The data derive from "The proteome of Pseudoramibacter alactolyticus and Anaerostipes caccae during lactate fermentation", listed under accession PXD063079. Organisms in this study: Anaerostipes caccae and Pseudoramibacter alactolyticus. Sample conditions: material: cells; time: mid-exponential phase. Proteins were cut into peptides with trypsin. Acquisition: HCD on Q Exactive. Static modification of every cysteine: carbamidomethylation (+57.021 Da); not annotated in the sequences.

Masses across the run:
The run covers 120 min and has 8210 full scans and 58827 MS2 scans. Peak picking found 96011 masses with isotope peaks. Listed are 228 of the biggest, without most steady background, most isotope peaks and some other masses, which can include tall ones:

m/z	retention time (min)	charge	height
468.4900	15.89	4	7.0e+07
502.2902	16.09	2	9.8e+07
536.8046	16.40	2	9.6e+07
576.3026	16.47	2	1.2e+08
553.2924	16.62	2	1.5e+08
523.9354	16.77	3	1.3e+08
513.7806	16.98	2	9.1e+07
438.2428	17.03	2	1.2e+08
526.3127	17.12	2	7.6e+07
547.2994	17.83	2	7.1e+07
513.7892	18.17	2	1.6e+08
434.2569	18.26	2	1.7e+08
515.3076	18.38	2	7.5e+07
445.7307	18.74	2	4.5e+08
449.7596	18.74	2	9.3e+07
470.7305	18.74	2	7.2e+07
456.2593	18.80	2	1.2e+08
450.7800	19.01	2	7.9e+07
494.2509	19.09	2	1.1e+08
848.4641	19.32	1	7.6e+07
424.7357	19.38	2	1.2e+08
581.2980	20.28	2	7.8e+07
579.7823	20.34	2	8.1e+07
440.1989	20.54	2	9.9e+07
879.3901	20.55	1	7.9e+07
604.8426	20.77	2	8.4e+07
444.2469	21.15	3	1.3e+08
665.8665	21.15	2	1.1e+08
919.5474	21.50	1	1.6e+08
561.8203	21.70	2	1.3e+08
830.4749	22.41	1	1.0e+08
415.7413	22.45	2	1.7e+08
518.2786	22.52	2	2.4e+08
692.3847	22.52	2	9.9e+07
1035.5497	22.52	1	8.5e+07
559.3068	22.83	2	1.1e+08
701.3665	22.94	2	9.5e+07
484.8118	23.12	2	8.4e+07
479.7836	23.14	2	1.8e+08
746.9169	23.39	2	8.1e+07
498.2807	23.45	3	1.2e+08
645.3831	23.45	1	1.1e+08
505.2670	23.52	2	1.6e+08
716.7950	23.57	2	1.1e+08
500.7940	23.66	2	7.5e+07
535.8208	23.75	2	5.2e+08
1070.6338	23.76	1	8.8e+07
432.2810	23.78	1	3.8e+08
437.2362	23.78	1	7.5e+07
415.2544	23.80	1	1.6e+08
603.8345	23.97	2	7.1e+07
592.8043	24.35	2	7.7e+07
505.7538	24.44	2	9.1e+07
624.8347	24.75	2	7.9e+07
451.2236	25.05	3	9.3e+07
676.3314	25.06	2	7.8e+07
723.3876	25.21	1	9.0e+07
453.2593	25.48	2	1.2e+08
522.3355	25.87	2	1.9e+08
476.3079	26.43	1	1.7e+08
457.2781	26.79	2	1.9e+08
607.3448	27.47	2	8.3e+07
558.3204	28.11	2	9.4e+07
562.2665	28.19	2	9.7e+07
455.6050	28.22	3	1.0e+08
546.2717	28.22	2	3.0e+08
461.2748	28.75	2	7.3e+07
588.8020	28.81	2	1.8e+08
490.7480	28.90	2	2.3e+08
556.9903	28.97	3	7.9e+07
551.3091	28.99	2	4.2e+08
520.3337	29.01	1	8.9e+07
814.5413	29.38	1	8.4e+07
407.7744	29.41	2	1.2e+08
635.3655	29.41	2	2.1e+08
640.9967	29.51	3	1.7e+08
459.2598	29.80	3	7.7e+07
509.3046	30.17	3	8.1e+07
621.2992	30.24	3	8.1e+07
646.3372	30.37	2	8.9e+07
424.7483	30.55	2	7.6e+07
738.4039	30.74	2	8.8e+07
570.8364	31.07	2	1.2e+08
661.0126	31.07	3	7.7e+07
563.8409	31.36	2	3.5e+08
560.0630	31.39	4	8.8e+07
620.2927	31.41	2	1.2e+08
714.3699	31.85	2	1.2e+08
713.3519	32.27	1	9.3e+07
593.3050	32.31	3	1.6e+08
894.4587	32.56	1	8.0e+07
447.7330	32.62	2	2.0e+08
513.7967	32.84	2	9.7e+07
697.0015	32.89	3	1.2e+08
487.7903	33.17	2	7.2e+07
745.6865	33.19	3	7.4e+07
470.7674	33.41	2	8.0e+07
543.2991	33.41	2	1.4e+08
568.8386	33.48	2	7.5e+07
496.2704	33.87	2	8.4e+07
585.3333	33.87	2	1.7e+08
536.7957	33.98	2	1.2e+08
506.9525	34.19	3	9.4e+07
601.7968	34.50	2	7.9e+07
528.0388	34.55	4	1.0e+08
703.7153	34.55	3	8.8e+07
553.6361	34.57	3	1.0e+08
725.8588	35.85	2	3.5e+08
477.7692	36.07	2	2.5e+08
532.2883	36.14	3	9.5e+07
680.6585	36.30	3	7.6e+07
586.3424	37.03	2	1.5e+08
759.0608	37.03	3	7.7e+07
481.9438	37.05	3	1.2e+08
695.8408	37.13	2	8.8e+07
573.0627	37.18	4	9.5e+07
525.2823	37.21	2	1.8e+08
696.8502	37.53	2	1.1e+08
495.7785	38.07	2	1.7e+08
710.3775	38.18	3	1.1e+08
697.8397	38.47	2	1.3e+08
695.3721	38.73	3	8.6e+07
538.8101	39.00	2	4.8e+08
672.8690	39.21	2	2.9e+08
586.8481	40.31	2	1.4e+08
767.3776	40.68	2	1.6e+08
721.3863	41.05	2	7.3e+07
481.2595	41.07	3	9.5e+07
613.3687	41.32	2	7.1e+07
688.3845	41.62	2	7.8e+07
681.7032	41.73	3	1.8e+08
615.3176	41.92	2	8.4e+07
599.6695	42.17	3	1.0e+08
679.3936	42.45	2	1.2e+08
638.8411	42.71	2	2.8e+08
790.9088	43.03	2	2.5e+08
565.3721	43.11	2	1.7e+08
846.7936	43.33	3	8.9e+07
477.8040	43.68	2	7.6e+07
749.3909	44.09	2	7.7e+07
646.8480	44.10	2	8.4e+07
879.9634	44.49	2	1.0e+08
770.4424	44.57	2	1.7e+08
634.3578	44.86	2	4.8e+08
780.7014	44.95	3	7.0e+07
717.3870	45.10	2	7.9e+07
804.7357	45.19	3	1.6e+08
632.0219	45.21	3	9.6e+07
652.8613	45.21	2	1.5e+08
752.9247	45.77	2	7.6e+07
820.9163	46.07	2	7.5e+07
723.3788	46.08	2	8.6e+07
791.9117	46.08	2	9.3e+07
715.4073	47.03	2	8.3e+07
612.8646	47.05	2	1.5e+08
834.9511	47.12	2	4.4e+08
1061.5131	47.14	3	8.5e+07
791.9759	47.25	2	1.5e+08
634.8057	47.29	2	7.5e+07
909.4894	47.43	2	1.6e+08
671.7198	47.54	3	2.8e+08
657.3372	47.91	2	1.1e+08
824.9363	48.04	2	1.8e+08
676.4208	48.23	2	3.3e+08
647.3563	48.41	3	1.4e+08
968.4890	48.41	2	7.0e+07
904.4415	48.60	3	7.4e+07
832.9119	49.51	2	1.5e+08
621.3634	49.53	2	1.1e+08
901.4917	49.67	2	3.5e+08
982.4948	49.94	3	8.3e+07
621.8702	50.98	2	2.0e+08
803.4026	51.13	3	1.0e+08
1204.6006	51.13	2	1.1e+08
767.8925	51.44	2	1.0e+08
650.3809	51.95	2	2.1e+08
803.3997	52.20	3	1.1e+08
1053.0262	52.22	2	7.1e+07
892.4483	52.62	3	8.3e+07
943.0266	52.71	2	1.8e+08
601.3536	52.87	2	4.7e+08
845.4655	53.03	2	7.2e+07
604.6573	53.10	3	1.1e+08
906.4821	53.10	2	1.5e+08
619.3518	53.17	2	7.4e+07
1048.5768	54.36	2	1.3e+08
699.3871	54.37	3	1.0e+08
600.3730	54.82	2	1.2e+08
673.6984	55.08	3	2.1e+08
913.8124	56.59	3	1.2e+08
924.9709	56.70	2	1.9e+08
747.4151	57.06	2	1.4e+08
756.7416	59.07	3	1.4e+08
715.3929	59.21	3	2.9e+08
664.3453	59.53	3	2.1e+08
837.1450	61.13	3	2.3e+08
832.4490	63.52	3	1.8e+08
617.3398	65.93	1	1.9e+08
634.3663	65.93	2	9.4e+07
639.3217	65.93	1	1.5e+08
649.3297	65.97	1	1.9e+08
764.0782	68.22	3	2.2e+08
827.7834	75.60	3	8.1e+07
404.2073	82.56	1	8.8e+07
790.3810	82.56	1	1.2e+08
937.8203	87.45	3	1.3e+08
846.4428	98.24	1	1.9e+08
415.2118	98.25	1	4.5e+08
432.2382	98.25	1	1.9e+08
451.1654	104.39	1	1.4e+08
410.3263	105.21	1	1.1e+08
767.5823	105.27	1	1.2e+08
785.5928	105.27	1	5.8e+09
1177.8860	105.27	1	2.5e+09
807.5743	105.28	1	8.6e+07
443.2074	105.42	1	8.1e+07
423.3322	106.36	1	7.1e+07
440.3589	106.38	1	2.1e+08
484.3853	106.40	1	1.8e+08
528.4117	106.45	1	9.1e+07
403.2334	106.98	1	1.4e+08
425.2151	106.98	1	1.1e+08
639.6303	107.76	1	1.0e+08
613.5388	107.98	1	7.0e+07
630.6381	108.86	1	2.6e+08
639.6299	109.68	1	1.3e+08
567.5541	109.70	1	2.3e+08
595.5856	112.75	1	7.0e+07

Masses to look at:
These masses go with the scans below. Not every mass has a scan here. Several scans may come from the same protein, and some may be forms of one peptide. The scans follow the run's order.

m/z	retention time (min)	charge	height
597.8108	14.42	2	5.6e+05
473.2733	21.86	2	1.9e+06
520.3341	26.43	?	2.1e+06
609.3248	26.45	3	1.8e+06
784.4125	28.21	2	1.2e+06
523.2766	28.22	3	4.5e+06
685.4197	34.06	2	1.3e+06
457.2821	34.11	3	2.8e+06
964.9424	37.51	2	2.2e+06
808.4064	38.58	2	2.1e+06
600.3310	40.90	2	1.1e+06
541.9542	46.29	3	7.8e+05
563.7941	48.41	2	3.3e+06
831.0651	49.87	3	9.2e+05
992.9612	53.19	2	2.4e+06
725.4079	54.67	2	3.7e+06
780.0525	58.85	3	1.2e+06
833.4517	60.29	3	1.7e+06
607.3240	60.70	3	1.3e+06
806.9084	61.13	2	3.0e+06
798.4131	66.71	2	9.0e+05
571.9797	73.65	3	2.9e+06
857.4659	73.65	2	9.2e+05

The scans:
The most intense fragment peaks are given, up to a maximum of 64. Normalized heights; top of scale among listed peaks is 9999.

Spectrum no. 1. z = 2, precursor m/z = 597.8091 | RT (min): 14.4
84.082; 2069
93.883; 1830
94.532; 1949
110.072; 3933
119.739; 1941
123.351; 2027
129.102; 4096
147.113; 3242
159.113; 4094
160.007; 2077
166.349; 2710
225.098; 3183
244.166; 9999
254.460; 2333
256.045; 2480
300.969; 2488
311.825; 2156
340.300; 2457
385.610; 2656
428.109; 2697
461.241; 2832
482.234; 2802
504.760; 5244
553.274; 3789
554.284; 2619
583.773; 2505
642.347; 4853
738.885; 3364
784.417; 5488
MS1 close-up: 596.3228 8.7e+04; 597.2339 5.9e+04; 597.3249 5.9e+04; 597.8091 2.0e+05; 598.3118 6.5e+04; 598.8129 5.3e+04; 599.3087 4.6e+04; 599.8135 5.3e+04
Marked peaks:
immonium K-NH3	84.082
immonium H	110.072
y1-H2O	129.102
y1	147.113
a2	159.113
int(SH)	225.098
y2	244.166
y9 2+	461.241
b5	482.234
y10 2+	504.760
b6	553.274
y6	642.347
y8	784.417
Leading candidate: SVSHAAPAETPK
Match confidence: 99%
From: Stage 0 sporulation protein A homolog (ANACAC_01255, B0MCG4, Anaerostipes caccae)

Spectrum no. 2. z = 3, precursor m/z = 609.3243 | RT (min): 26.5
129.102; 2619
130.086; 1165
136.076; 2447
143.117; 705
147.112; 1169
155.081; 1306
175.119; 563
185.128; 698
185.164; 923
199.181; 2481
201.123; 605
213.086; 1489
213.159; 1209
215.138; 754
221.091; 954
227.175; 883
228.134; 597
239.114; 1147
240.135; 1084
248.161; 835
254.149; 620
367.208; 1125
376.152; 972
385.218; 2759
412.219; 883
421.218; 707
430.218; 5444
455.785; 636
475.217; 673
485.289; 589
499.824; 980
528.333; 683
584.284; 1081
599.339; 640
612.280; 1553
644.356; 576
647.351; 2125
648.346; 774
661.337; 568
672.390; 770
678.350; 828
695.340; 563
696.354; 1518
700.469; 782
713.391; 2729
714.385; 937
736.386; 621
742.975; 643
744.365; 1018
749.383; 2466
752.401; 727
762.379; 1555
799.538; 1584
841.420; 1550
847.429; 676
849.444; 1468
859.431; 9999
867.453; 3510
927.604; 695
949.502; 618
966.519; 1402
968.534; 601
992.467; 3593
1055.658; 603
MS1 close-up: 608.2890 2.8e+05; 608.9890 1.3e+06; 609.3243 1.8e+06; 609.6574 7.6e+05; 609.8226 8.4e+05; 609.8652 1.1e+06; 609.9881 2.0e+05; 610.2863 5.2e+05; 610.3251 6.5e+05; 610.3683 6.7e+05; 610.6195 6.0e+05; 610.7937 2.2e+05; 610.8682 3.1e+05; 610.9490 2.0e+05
Marked peaks:
y1-H2O	129.102
y1-NH3	130.086
immonium Y	136.076
y1	147.112
int(PG)	155.081
int(PD)	213.086
int(HT)	239.114
b2-H2O	240.135
y2	248.161
int(PGV)	254.149
y3-H2O	367.208
int(PDY)	376.152
y3	385.218
y7-H2O 2+	421.218
y7 2+	430.218
int(VPDY)	475.217
b5	599.339
int(PDYVH)	612.280
y5	647.351
b6-NH3	696.354
b6	713.391
y6-H2O	744.365
y6	762.379
y7-H2O	841.420
b8-H2O	849.444
y7	859.431
b8	867.453
b9-NH3	949.502
b9	966.519
Leading candidate: EKIEVNPGVPDYVHTK isolated at M+1
Match confidence: 99%
From: Stage 0 sporulation protein A homolog (ANACAC_01255, B0MCG4, Anaerostipes caccae)

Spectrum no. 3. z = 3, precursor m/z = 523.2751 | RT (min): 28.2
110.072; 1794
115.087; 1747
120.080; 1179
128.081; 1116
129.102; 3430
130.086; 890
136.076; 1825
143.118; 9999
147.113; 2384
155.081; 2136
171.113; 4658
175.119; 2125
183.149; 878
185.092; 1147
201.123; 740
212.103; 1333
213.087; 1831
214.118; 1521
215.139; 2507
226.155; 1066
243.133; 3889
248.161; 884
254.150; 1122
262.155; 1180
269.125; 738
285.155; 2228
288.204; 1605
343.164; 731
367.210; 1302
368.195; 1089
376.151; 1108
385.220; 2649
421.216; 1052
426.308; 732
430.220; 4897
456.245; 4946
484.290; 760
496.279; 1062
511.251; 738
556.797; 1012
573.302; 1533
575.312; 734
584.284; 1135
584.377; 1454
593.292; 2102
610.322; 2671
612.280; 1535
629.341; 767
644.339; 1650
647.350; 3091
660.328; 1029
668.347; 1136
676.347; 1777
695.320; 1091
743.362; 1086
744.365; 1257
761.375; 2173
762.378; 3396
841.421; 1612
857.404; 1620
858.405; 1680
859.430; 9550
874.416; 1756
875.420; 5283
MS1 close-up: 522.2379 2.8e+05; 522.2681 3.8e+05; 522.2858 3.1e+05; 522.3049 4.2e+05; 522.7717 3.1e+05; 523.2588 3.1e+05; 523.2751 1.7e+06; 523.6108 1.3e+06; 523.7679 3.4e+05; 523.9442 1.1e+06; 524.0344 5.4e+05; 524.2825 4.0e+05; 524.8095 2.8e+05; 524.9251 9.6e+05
Marked peaks:
immonium H	110.072
y1-H2O	129.102
y1-NH3	130.086
immonium Y	136.076
y1	147.113
int(PG)	155.081
int(PD-CO)	185.092
int(NP)	212.103
int(PD)	213.087
int(VN)	214.118
a2	215.139
b2	243.133
y2	248.161
int(PGV)	254.150
int(NPG)	269.125
int(EVN)	343.164
y3-H2O	367.210
y3-NH3	368.195
int(PDY)	376.151
y3	385.220
y7-H2O 2+	421.216
y7 2+	430.220
b4	456.245
y4	484.290
y10 2+	556.797
b6-NH3	593.292
b6	610.322
int(PDYVH)	612.280
y5-H2O	629.341
y5	647.350
y6-H2O	744.365
y6	762.378
y7-H2O	841.421
y7	859.430
Leading candidate: IEVNPGVPDYVHTK
Match confidence: 99%
From: Stage 0 sporulation protein A homolog (ANACAC_01255, B0MCG4, Anaerostipes caccae)

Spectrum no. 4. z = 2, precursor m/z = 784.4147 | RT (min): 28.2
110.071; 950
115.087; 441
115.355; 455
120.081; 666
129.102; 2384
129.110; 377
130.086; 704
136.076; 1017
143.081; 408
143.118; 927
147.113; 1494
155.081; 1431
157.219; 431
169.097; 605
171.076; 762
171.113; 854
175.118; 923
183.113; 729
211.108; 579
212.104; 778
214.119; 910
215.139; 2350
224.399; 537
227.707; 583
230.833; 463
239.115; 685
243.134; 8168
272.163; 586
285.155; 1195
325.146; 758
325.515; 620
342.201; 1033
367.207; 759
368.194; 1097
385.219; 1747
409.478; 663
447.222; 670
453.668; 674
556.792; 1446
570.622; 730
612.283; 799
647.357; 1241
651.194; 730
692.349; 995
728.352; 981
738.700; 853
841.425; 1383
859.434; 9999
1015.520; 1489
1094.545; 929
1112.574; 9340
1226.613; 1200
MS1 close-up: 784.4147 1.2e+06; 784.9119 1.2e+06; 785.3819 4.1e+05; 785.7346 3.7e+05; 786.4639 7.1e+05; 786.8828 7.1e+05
The same neutral mass as scan 3, in a different charge state and at about the same time. The peaks in common include that scan's b2, y1, y3, y5, y7 and y10 2+.
Marked peaks:
immonium H	110.071
y1-H2O	129.102
y1-NH3	130.086
immonium Y	136.076
y1	147.113
int(PG)	155.081
int(NP)	212.104
int(VN)	214.119
a2	215.139
int(HT)	239.115
b2	243.134
b3	342.201
y3-H2O	367.207
y3-NH3	368.194
y3	385.219
y10 2+	556.792
y5	647.357
y7-H2O	841.425
y7	859.434
y9	1015.520
y10	1112.574
y11	1226.613
Leading candidate: IEVNPGVPDYVHTK
Match confidence: 99%
From: Stage 0 sporulation protein A homolog (ANACAC_01255, B0MCG4, Anaerostipes caccae)

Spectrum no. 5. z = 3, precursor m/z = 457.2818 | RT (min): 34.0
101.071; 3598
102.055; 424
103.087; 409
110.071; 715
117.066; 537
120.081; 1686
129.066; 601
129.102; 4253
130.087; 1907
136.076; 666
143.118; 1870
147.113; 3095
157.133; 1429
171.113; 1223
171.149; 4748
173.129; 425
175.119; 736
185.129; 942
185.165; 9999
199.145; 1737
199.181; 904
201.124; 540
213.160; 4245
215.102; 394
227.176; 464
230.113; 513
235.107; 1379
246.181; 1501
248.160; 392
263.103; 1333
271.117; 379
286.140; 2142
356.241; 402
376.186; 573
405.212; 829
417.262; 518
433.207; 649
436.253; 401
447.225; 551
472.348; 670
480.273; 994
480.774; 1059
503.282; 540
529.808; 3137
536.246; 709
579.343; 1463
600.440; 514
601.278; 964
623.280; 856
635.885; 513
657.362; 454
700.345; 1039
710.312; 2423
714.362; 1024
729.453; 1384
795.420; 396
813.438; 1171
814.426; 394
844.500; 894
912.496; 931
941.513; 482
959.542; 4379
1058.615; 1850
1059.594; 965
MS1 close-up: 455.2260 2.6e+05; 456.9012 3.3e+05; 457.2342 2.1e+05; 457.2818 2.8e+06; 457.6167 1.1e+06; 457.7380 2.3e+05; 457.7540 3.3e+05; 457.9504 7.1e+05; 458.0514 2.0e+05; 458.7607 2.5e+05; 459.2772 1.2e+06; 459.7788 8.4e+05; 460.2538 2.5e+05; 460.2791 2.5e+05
Marked peaks:
immonium E	102.055
y1-H2O	129.102
y1-NH3	130.087
y1	147.113
int(VV-CO)	171.149
a2	185.165
int(VV)	199.145
int(LI-CO)	199.181
b2	213.160
int(VD)	215.102
int(LI)	227.176
y2	246.181
y6-H2O 2+	356.241
y4	472.348
y8 2+	480.273
y8 2+ M+1	480.774
y9 2+	529.808
y10 2+	579.343
y5	600.440
y11 2+	635.885
y8	959.542
y9	1058.615
Leading candidate: VLVVDDEKLIVK
Match confidence: 99%
From: Stage 0 sporulation protein A homolog (ANACAC_01255, B0MCG4, Anaerostipes caccae)

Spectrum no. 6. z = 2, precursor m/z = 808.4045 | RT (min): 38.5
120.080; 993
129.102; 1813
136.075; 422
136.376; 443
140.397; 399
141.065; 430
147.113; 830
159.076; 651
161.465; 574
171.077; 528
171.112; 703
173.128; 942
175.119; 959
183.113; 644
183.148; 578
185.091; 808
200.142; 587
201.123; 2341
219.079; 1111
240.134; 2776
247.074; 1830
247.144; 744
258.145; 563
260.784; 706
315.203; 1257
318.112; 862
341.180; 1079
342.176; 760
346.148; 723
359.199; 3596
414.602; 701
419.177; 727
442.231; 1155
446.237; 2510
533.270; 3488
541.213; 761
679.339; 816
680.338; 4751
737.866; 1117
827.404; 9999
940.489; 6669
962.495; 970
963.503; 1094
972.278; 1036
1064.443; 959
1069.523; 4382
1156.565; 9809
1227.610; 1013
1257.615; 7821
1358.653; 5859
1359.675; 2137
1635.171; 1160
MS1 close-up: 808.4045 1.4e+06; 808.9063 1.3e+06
Marked peaks:
immonium F	120.080
b2-H2O	141.065
b2	159.076
int(TV-CO)	173.128
y1	175.119
int(TV-H2O)	183.113
int(SP)	185.091
int(TV)	201.123
b3-H2O	240.134
b3	258.145
b4-H2O	341.180
y3-NH3	342.176
b4	359.199
int(TTSE)	419.177
b5-H2O	442.231
y4	446.237
y5	533.270
y6	680.338
y7	827.404
y8	940.489
y9	1069.523
y10	1156.565
b12	1257.615
y12	1358.653
Leading candidate: GTVTTSEIFFSSPSR
Match confidence: 99%
From: Selenium metabolism hydrolase (ANACAC_03785, B0MJH3, Anaerostipes caccae)

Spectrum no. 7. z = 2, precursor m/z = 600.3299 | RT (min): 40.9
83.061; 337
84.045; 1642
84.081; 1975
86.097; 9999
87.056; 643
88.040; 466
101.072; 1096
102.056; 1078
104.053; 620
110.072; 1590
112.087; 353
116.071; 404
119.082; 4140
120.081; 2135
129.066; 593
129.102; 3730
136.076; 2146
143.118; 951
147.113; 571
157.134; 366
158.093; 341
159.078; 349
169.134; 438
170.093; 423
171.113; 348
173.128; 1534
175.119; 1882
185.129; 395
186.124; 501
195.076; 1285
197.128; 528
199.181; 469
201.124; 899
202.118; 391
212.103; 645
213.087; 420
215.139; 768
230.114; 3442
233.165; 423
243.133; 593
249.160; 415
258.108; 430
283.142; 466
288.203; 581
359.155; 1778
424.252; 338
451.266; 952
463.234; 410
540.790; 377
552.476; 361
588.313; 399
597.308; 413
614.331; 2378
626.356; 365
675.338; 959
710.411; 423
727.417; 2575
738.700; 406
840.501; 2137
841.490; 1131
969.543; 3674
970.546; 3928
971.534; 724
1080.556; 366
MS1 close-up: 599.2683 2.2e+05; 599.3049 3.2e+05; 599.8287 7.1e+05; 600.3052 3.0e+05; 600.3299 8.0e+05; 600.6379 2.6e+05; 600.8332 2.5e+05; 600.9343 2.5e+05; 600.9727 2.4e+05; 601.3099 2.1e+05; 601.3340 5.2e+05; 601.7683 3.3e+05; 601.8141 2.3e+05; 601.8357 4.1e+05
Marked peaks:
immonium E-H2O	84.045
immonium L/I	86.097
immonium Q	101.072
immonium E	102.056
immonium R-NH3	112.087
immonium Y	136.076
y1-NH3	158.093
y1	175.119
a2	202.118
b2-H2O	212.103
b2-NH3	213.087
int(EL-CO)	215.139
b2	230.114
int(EL)	243.133
int(QE)	258.108
y2	288.203
b3	359.155
y3	451.266
y8-NH3 2+	540.790
y4-NH3	597.308
y4	614.331
y5	727.417
y6	840.501
y7	969.543
y7 M+1	970.546
Leading candidate: TQELLYYIR isolated at M+1
Match confidence: 99%
From: Metallo-beta-lactamase domain protein (ANACAC_03324, B0MI71, Anaerostipes caccae)

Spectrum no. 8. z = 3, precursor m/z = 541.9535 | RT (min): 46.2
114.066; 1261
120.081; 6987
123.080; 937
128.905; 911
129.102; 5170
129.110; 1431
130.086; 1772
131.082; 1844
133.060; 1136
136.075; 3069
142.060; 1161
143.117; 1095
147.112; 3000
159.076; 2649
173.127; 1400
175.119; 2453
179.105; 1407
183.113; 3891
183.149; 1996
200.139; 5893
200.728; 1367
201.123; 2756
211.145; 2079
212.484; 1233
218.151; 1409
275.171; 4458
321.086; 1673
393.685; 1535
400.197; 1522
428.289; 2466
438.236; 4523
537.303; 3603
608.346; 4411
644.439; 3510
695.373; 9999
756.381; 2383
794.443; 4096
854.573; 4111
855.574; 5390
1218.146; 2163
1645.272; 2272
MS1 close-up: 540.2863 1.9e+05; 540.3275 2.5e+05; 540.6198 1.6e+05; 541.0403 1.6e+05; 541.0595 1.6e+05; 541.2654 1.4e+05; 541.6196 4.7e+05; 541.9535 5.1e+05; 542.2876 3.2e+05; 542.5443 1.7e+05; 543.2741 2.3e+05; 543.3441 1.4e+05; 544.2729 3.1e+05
Marked peaks:
y1-H2O	129.102
y1-NH3	130.086
a2	131.082
immonium Y	136.075
y1	147.112
b2	159.076
y2-H2O	200.139
y2-NH3	201.123
y2	218.151
y3	275.171
y4	438.236
y5	537.303
y6	608.346
y7	695.373
y8	794.443
Leading candidate: GTSDQLGGIVSAVYGAK isolated at M+1
Match confidence: 99%
From: Selenium metabolism hydrolase (ANACAC_03785, B0MJH3, Anaerostipes caccae)

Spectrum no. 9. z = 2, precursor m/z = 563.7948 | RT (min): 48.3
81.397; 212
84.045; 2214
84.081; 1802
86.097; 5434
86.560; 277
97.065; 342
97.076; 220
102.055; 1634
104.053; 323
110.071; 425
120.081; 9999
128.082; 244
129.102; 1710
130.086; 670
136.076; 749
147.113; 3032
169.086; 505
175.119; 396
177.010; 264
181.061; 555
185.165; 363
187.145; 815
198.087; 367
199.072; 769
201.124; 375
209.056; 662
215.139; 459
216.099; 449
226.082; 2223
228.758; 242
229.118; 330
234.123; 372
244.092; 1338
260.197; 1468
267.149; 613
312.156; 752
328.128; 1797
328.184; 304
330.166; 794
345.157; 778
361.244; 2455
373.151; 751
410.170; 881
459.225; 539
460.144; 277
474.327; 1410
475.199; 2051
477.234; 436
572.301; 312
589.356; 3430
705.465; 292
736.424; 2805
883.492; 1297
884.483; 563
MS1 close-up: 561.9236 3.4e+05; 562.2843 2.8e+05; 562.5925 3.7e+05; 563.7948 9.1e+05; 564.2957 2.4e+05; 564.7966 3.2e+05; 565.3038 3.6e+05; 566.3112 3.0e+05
Marked peaks:
immonium E-H2O	84.045
immonium K-NH3	84.081
immonium L/I	86.097
a1	102.055
immonium F	120.081
y1-H2O	129.102
y1-NH3	130.086
y1	147.113
int(IT-CO)	187.145
int(DI-CO)	201.124
int(IT)	215.139
a2	216.099
b2-H2O	226.082
int(DI)	229.118
b2	244.092
y2	260.197
int(DIT-H2O)	312.156
int(DIT)	330.166
y3	361.244
b3-H2O	373.151
int(FFD)	410.170
y4	474.327
int(FDIT)	477.234
y5	589.356
y6	736.424
y7	883.492
Leading candidate: ENFFDITLK
Match confidence: 99%
From: Cof-like hydrolase (ANACAC_02596, B0MG86, Anaerostipes caccae)

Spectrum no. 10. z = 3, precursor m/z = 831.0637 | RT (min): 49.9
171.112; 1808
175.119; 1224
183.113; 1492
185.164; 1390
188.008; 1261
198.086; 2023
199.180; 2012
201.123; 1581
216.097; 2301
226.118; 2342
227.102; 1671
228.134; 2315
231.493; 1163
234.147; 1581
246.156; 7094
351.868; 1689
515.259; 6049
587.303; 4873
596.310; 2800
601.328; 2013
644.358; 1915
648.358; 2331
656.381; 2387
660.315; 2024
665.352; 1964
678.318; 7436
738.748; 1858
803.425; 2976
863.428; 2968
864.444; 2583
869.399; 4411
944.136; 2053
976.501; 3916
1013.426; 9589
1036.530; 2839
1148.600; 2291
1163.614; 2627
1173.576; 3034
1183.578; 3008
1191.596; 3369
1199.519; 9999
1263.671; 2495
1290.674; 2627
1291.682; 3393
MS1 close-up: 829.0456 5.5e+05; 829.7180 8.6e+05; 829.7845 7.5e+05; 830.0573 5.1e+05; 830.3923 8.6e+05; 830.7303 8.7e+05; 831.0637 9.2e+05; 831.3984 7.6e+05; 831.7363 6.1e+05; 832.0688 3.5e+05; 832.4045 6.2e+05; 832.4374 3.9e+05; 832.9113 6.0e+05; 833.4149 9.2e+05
Marked peaks:
y1	175.119
int(TV-H2O)	183.113
int(NT-H2O)	198.086
int(TV)	201.123
int(NT)	216.097
int(LN)	228.134
y2	246.156
y5	515.259
b10-H2O 2+	587.303
b10 2+	596.310
y6-H2O	660.315
y6	678.318
b7	863.428
b8	976.501
y9	1013.426
b10-H2O	1173.576
b10	1191.596
y10	1199.519
b11	1290.674
b11 M+1	1291.682
Leading candidate: VYSREDLLNTVWGYDYPGDAR isolated at M+2
Match confidence: 90%
From: Stage 0 sporulation protein A homolog (ANACAC_01255, B0MCG4, Anaerostipes caccae)

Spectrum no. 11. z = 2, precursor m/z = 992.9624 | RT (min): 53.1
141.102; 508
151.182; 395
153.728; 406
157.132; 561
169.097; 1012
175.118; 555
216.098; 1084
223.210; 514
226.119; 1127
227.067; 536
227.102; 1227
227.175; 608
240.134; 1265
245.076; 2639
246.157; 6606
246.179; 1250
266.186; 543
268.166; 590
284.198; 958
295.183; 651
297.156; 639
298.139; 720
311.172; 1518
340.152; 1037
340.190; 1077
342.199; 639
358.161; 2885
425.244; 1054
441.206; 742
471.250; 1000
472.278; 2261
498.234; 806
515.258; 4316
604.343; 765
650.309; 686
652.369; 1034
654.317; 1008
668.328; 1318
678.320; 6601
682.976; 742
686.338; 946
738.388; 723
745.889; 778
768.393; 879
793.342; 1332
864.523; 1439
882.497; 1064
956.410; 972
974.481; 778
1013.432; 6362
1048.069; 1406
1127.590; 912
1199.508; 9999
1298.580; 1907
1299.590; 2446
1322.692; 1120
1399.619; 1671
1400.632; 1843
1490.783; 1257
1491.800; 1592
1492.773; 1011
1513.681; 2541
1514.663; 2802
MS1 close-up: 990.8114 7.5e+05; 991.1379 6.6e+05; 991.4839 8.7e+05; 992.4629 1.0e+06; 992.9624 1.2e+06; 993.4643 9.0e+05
Marked peaks:
y1	175.118
int(NT)	216.098
b2-H2O	227.067
int(LL)	227.175
b2	245.076
y2	246.157
b3-H2O	340.152
b3	358.161
b4	471.250
y5-NH3	498.234
y5	515.258
b6-H2O	668.328
y6	678.320
b6	686.338
y7	793.342
y8	956.410
y9	1013.432
y10	1199.508
y11	1298.580
y11 M+1	1299.590
y12	1399.619
y12 M+1	1400.632
y13	1513.681
Leading candidate: EDLLNTVWGYDYPGDAR isolated at M+1
Match confidence: 99%
From: Stage 0 sporulation protein A homolog (ANACAC_01255, B0MCG4, Anaerostipes caccae)

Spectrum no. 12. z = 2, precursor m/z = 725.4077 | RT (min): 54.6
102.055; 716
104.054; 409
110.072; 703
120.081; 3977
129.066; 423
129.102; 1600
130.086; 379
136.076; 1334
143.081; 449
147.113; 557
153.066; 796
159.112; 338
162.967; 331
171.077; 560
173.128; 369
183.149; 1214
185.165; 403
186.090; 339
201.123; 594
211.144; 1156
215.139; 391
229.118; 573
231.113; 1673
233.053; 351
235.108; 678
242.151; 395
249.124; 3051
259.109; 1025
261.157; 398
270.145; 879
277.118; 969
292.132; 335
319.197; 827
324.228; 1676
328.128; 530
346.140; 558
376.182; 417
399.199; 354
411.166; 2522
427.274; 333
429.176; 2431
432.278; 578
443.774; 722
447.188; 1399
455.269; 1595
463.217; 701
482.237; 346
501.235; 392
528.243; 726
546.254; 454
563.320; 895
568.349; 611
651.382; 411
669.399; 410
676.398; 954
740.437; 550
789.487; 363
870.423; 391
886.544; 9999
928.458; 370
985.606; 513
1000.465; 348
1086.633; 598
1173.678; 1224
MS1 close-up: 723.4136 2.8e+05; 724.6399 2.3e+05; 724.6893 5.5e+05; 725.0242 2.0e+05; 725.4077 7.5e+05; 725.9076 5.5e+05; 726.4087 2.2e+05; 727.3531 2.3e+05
Marked peaks:
a1	102.055
immonium M	104.054
immonium F	120.081
y1-H2O	129.102
y1-NH3	130.086
y1	147.113
int(PI-CO)	183.149
y2-NH3	201.123
int(PI)	211.144
int(LT)	215.139
int(FS)	235.108
a2	249.124
b2-H2O	259.109
b2	277.118
y3	319.197
int(PII)	324.228
b3-H2O	346.140
y4	432.278
y8 2+	443.774
b4-H2O	447.188
int(PIIM)	455.269
b5-H2O	546.254
y5	563.320
int(PIIML)	568.349
int(PIIMLT)	669.399
y6	676.398
y7	789.487
y8	886.544
y9	985.606
y11	1173.678
Leading candidate: EFSTVPIIMLTAK
Match confidence: 99%
From: Stage 0 sporulation protein A homolog (ANACAC_01255, B0MCG4, Anaerostipes caccae)

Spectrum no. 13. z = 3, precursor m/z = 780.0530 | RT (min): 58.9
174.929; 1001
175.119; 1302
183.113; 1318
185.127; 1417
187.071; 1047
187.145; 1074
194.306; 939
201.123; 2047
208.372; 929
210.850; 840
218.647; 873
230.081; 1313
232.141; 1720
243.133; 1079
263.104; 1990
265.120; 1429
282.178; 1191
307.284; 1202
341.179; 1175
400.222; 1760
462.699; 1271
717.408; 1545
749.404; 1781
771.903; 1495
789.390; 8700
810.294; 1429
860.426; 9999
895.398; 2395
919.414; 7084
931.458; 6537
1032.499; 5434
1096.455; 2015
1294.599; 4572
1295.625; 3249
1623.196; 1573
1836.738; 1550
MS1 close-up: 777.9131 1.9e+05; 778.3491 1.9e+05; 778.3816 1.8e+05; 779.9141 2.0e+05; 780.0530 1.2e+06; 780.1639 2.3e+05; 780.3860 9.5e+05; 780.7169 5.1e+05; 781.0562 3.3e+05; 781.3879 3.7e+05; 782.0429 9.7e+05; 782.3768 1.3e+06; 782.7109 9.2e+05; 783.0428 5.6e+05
Marked peaks:
y1	175.119
b2-NH3	183.113
int(LA)	185.127
int(GE)	187.071
int(EL)	243.133
int(FD)	263.104
b4	400.222
y6	789.390
y7	860.426
b9	919.414
y8	931.458
b10	1032.499
b12	1294.599
Leading candidate: KAEAPYSGDIFDLAAGEWELR
Match confidence: 90%
From: Metallo-beta-lactamase domain protein (ANACAC_03324, B0MI71, Anaerostipes caccae)

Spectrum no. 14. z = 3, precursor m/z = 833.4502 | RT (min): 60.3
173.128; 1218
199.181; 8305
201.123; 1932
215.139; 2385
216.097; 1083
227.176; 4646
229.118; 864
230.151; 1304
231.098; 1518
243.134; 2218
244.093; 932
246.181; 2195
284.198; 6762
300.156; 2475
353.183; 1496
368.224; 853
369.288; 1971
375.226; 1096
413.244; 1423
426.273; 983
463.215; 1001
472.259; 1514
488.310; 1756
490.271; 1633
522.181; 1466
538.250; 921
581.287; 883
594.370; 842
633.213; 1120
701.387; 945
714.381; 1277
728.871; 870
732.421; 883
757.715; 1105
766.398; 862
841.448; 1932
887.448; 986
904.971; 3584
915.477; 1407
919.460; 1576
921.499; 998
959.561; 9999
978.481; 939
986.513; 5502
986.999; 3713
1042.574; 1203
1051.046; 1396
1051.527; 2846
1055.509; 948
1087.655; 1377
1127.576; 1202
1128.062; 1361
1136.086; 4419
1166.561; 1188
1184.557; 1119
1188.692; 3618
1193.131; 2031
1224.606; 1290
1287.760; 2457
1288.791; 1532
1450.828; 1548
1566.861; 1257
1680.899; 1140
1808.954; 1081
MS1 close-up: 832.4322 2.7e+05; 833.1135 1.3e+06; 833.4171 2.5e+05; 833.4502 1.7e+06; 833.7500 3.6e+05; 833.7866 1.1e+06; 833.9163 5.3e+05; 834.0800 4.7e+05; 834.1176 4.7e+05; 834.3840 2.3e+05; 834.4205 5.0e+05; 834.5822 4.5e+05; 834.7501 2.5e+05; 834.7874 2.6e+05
Marked peaks:
int(VT-CO)	173.128
a2	199.181
int(VT)	201.123
int(LE-CO)	215.139
b2	227.176
int(EV)	229.118
int(TK)	230.151
int(LE)	243.134
int(GAD)	244.093
y2	246.181
b3	284.198
int(GLE)	300.156
y3	375.226
int(LGLE)	413.244
int(VTKP)	426.273
int(PFNI)	472.259
y4	488.310
int(PFNILE)	714.381
y16 2+	904.971
y8	959.561
y17 2+	986.513
y18 2+	1051.046
y9	1087.655
y20-NH3 2+	1127.576
y20 2+	1136.086
y10	1188.692
y11	1287.760
y12	1450.828
y14	1680.899
y16	1808.954
Leading candidate: ILGLEYGADDYVTKPFNILEVK isolated at M+1
Match confidence: 99%
From: Stage 0 sporulation protein A homolog (ANACAC_01255, B0MCG4, Anaerostipes caccae)

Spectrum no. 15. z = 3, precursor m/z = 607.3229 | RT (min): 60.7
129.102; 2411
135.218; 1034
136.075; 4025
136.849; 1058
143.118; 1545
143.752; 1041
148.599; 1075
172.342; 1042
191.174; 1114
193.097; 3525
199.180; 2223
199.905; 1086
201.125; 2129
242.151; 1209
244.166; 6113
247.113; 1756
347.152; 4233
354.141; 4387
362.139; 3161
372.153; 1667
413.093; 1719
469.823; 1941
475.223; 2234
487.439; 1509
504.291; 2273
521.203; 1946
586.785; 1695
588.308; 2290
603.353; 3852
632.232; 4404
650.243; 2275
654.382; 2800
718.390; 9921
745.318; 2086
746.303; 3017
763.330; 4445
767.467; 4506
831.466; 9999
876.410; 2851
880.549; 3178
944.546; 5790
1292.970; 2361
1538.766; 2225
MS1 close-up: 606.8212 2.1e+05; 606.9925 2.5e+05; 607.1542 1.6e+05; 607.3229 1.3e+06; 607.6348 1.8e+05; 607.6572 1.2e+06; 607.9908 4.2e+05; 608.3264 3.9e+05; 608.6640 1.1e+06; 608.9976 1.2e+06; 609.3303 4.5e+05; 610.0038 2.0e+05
Marked peaks:
y1-H2O	129.102
immonium Y	136.075
y2	244.166
int(VM[+15.9949])	247.113
b3-H2O	354.141
int(DVM[+15.9949])	362.139
b3	372.153
int(LDVM[+15.9949])	475.223
y4	504.291
int(NQYD)	521.203
y5	603.353
b5-H2O	632.232
b5	650.243
y6-CH4SO	654.382
y6	718.390
b6-H2O	745.318
b6-NH3	746.303
b6	763.330
y7-CH4SO	767.467
y7	831.466
b7	876.410
y8-CH4SO	880.549
y8	944.546
Leading candidate: ENQYDIILLDVM[+15.9949]LPK
Match confidence: 99%
From: Stage 0 sporulation protein A homolog (ANACAC_01255, B0MCG4, Anaerostipes caccae)

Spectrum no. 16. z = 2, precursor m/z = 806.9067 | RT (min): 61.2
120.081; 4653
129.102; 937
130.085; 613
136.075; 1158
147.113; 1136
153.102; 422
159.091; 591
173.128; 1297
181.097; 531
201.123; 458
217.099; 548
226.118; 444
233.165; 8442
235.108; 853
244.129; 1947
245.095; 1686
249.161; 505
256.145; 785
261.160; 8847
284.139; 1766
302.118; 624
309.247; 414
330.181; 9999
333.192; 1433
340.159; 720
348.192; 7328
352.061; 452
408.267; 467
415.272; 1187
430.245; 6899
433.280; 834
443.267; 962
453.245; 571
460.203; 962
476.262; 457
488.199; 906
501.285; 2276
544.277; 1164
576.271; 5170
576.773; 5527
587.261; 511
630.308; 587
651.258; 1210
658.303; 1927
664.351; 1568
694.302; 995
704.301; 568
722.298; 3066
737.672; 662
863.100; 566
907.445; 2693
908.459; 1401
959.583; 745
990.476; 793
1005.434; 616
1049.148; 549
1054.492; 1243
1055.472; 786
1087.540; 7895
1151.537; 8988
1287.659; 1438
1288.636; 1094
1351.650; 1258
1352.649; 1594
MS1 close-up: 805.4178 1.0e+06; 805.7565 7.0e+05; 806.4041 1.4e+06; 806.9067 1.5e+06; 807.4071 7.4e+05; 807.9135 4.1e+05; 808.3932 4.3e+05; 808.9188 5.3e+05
Marked peaks:
immonium F	120.081
y1-H2O	129.102
y1-NH3	130.085
immonium Y	136.075
y1	147.113
immonium W	159.091
int(SL-CO)	173.128
int(SL)	201.123
int(PM[+15.9949]-CO)	217.099
a2	233.165
int(FS)	235.108
int(PM[+15.9949])	245.095
int(PW-CO)	256.145
b2	261.160
int(PW)	284.139
int(PM[+15.9949]G)	302.118
b3-H2O	330.181
y2	333.192
b3	348.192
y3	430.245
b4-H2O	443.267
int(PM[+15.9949]GW)	488.199
y4	501.285
y9 2+	576.271
y9 2+ M+1	576.773
int(PM[+15.9949]GWY)	651.258
y5	664.351
int(PM[+15.9949]GWYA)	722.298
y7	907.445
y8	1054.492
y9-CH4SO	1087.540
y9	1151.537
y11-CH4SO	1287.659
y11	1351.650
y11 M+1	1352.649
Leading candidate: LFSLPM[+15.9949]GWYAPWK isolated at M+1
Match confidence: 98%
From: Cof-like hydrolase (ANACAC_02596, B0MG86, Anaerostipes caccae)

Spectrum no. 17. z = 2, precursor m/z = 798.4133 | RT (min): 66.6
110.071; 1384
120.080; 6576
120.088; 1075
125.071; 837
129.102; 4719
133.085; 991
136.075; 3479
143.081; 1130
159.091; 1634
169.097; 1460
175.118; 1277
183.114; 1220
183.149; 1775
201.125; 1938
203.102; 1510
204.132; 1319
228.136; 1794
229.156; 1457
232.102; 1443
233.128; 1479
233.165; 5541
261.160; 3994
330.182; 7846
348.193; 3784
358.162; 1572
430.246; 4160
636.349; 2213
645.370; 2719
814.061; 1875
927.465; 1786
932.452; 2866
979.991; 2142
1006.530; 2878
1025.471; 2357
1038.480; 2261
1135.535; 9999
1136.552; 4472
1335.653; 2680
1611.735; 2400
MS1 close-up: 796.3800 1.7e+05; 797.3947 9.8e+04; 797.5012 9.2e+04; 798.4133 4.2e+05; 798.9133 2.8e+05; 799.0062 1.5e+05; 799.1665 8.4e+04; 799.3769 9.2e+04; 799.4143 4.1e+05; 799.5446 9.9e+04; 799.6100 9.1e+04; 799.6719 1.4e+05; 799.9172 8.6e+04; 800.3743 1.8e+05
Marked peaks:
immonium F	120.080
y1-H2O	129.102
immonium Y	136.075
immonium W	159.091
int(AP)	169.097
int(SL-H2O)	183.114
int(SL)	201.125
a2	233.165
b2	261.160
b3-H2O	330.182
b3	348.193
y3	430.246
b8	932.452
y8	1038.480
y9	1135.535
y11	1335.653
Leading candidate: LFSLPMGWYAPWK
Match confidence: 99%
From: Cof-like hydrolase (ANACAC_02596, B0MG86, Anaerostipes caccae)

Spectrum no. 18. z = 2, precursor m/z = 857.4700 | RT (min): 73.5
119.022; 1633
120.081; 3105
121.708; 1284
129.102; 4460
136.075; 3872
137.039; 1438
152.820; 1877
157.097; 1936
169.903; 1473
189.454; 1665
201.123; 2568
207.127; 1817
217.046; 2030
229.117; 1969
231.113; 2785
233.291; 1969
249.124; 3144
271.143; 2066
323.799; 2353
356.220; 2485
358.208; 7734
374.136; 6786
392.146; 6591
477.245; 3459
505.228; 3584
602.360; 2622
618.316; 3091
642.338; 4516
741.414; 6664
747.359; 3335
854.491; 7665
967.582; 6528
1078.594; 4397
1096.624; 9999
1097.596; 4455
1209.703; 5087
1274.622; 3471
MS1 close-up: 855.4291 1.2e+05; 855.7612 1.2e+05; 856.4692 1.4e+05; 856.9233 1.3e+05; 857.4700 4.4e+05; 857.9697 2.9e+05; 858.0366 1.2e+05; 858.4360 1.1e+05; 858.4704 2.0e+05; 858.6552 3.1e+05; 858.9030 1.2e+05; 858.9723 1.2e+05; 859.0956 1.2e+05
Marked peaks:
immonium F	120.081
y1-H2O	129.102
int(DL-CO)	201.123
int(DL)	229.117
a2	249.124
int(LLE)	356.220
y3	358.208
b3-H2O	374.136
b3	392.146
b4	505.228
b5	618.316
y5	642.338
y6	741.414
b6	747.359
y7	854.491
y8	967.582
y9-H2O	1078.594
y9	1096.624
y10	1209.703
Leading candidate: EFDLLELLVFHPNK
Match confidence: 99%
From: Stage 0 sporulation protein A homolog (ANACAC_01255, B0MCG4, Anaerostipes caccae)

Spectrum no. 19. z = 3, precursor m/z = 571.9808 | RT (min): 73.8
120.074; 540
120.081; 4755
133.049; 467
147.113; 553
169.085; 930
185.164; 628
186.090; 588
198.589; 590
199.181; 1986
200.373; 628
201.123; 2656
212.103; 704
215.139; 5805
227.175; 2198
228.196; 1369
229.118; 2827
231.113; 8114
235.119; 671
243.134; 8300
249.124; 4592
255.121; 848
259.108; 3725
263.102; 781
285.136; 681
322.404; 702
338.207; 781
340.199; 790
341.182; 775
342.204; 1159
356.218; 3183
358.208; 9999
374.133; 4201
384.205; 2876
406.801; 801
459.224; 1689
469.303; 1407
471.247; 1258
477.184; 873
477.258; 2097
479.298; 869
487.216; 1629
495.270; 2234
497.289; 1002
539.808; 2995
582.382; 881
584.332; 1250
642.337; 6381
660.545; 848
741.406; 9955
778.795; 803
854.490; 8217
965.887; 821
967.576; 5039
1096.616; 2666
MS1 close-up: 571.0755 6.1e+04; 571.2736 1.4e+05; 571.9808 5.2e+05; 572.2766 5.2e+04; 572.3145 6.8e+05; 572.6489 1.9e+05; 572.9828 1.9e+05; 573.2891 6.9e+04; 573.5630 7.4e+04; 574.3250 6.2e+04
Same neutral mass as scan 18, at another charge and at about the same time. Shared peaks include scan 18's y3, y5, y6, y7, y8 and y9.
Marked peaks:
immonium F	120.081
y1	147.113
int(LL-CO)	199.181
int(DL-CO)	201.123
int(PN)	212.103
int(LE-CO)	215.139
int(LL)	227.175
int(DL)	229.118
int(HP)	235.119
int(LE)	243.134
a2	249.124
b2-H2O	259.108
int(FD)	263.102
int(FH)	285.136
int(LLE-H2O)	338.207
y3-H2O	340.199
y3-NH3	341.182
int(DLL)	342.204
int(LLE)	356.218
y3	358.208
b3-H2O	374.133
int(VFH)	384.205
int(LLEL)	469.303
int(DLLE)	471.247
y4-H2O	477.258
b4-H2O	487.216
y4	495.270
int(LVFH)	497.289
y9-H2O 2+	539.808
y5	642.337
y6	741.406
y7	854.490
y8	967.576
y9	1096.616
Leading candidate: EFDLLELLVFHPNK
Match confidence: 99%
From: Stage 0 sporulation protein A homolog (ANACAC_01255, B0MCG4, Anaerostipes caccae)

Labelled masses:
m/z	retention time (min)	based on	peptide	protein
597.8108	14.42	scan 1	SVSHAAPAETPK	Stage 0 sporulation protein A homolog (B0MCG4)
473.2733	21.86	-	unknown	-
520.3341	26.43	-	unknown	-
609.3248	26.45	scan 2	EKIEVNPGVPDYVHTK isolated at M+1	Stage 0 sporulation protein A homolog (B0MCG4)
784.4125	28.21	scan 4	IEVNPGVPDYVHTK	Stage 0 sporulation protein A homolog (B0MCG4)
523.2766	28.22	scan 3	IEVNPGVPDYVHTK	Stage 0 sporulation protein A homolog (B0MCG4)
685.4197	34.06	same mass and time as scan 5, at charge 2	VLVVDDEKLIVK	Stage 0 sporulation protein A homolog (B0MCG4)
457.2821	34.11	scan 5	VLVVDDEKLIVK	Stage 0 sporulation protein A homolog (B0MCG4)
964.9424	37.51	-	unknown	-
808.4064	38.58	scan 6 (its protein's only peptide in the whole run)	GTVTTSEIFFSSPSR	Selenium metabolism hydrolase (B0MJH3) (rests on one peptide)
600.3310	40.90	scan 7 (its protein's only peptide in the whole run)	TQELLYYIR isolated at M+1	Metallo-beta-lactamase domain protein (B0MI71) (rests on one peptide)
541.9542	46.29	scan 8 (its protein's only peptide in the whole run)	GTSDQLGGIVSAVYGAK isolated at M+1	Selenium metabolism hydrolase (B0MJH3) (rests on one peptide)
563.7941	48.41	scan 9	ENFFDITLK	Cof-like hydrolase (B0MG86)
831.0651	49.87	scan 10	VYSREDLLNTVWGYDYPGDAR isolated at M+2	Stage 0 sporulation protein A homolog (B0MCG4)
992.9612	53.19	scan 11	EDLLNTVWGYDYPGDAR isolated at M+1	Stage 0 sporulation protein A homolog (B0MCG4)
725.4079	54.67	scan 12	EFSTVPIIMLTAK	Stage 0 sporulation protein A homolog (B0MCG4)
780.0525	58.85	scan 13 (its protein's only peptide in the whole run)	KAEAPYSGDIFDLAAGEWELR	Metallo-beta-lactamase domain protein (B0MI71) (rests on one peptide)
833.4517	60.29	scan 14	ILGLEYGADDYVTKPFNILEVK isolated at M+1	Stage 0 sporulation protein A homolog (B0MCG4)
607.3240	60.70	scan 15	ENQYDIILLDVM[+15.9949]LPK	Stage 0 sporulation protein A homolog (B0MCG4)
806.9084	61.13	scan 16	LFSLPM[+15.9949]GWYAPWK isolated at M+1	Cof-like hydrolase (B0MG86)
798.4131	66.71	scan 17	LFSLPMGWYAPWK	Cof-like hydrolase (B0MG86)
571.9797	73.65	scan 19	EFDLLELLVFHPNK	Stage 0 sporulation protein A homolog (B0MCG4)
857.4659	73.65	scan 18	EFDLLELLVFHPNK	Stage 0 sporulation protein A homolog (B0MCG4)

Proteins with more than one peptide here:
- Scans 1, 2, 3, 4, 5, 10, 11, 12, 14, 15, 18 and 19: 10 peptides of Stage 0 sporulation protein A homolog (ANACAC_01255, B0MCG4, Anaerostipes caccae). These scans cover residues 4-15, 43-57, 69-81, 88-109, 119-130, 159-193 and 204-219 of its 228 residues.
- Scans 6 and 8: 2 peptides of Selenium metabolism hydrolase (ANACAC_03785, B0MJH3, Anaerostipes caccae). These scans cover residues 107-123 and 256-270 of its 421 residues.
- Scans 7 and 13: 2 peptides of Metallo-beta-lactamase domain protein (ANACAC_03324, B0MI71, Anaerostipes caccae). These scans cover residues 252-260 and 454-474 of its 535 residues.
- Scans 9, 16 and 17: 2 peptides of Cof-like hydrolase (ANACAC_02596, B0MG86, Anaerostipes caccae). These scans cover residues 128-140 and 179-187 of its 264 residues.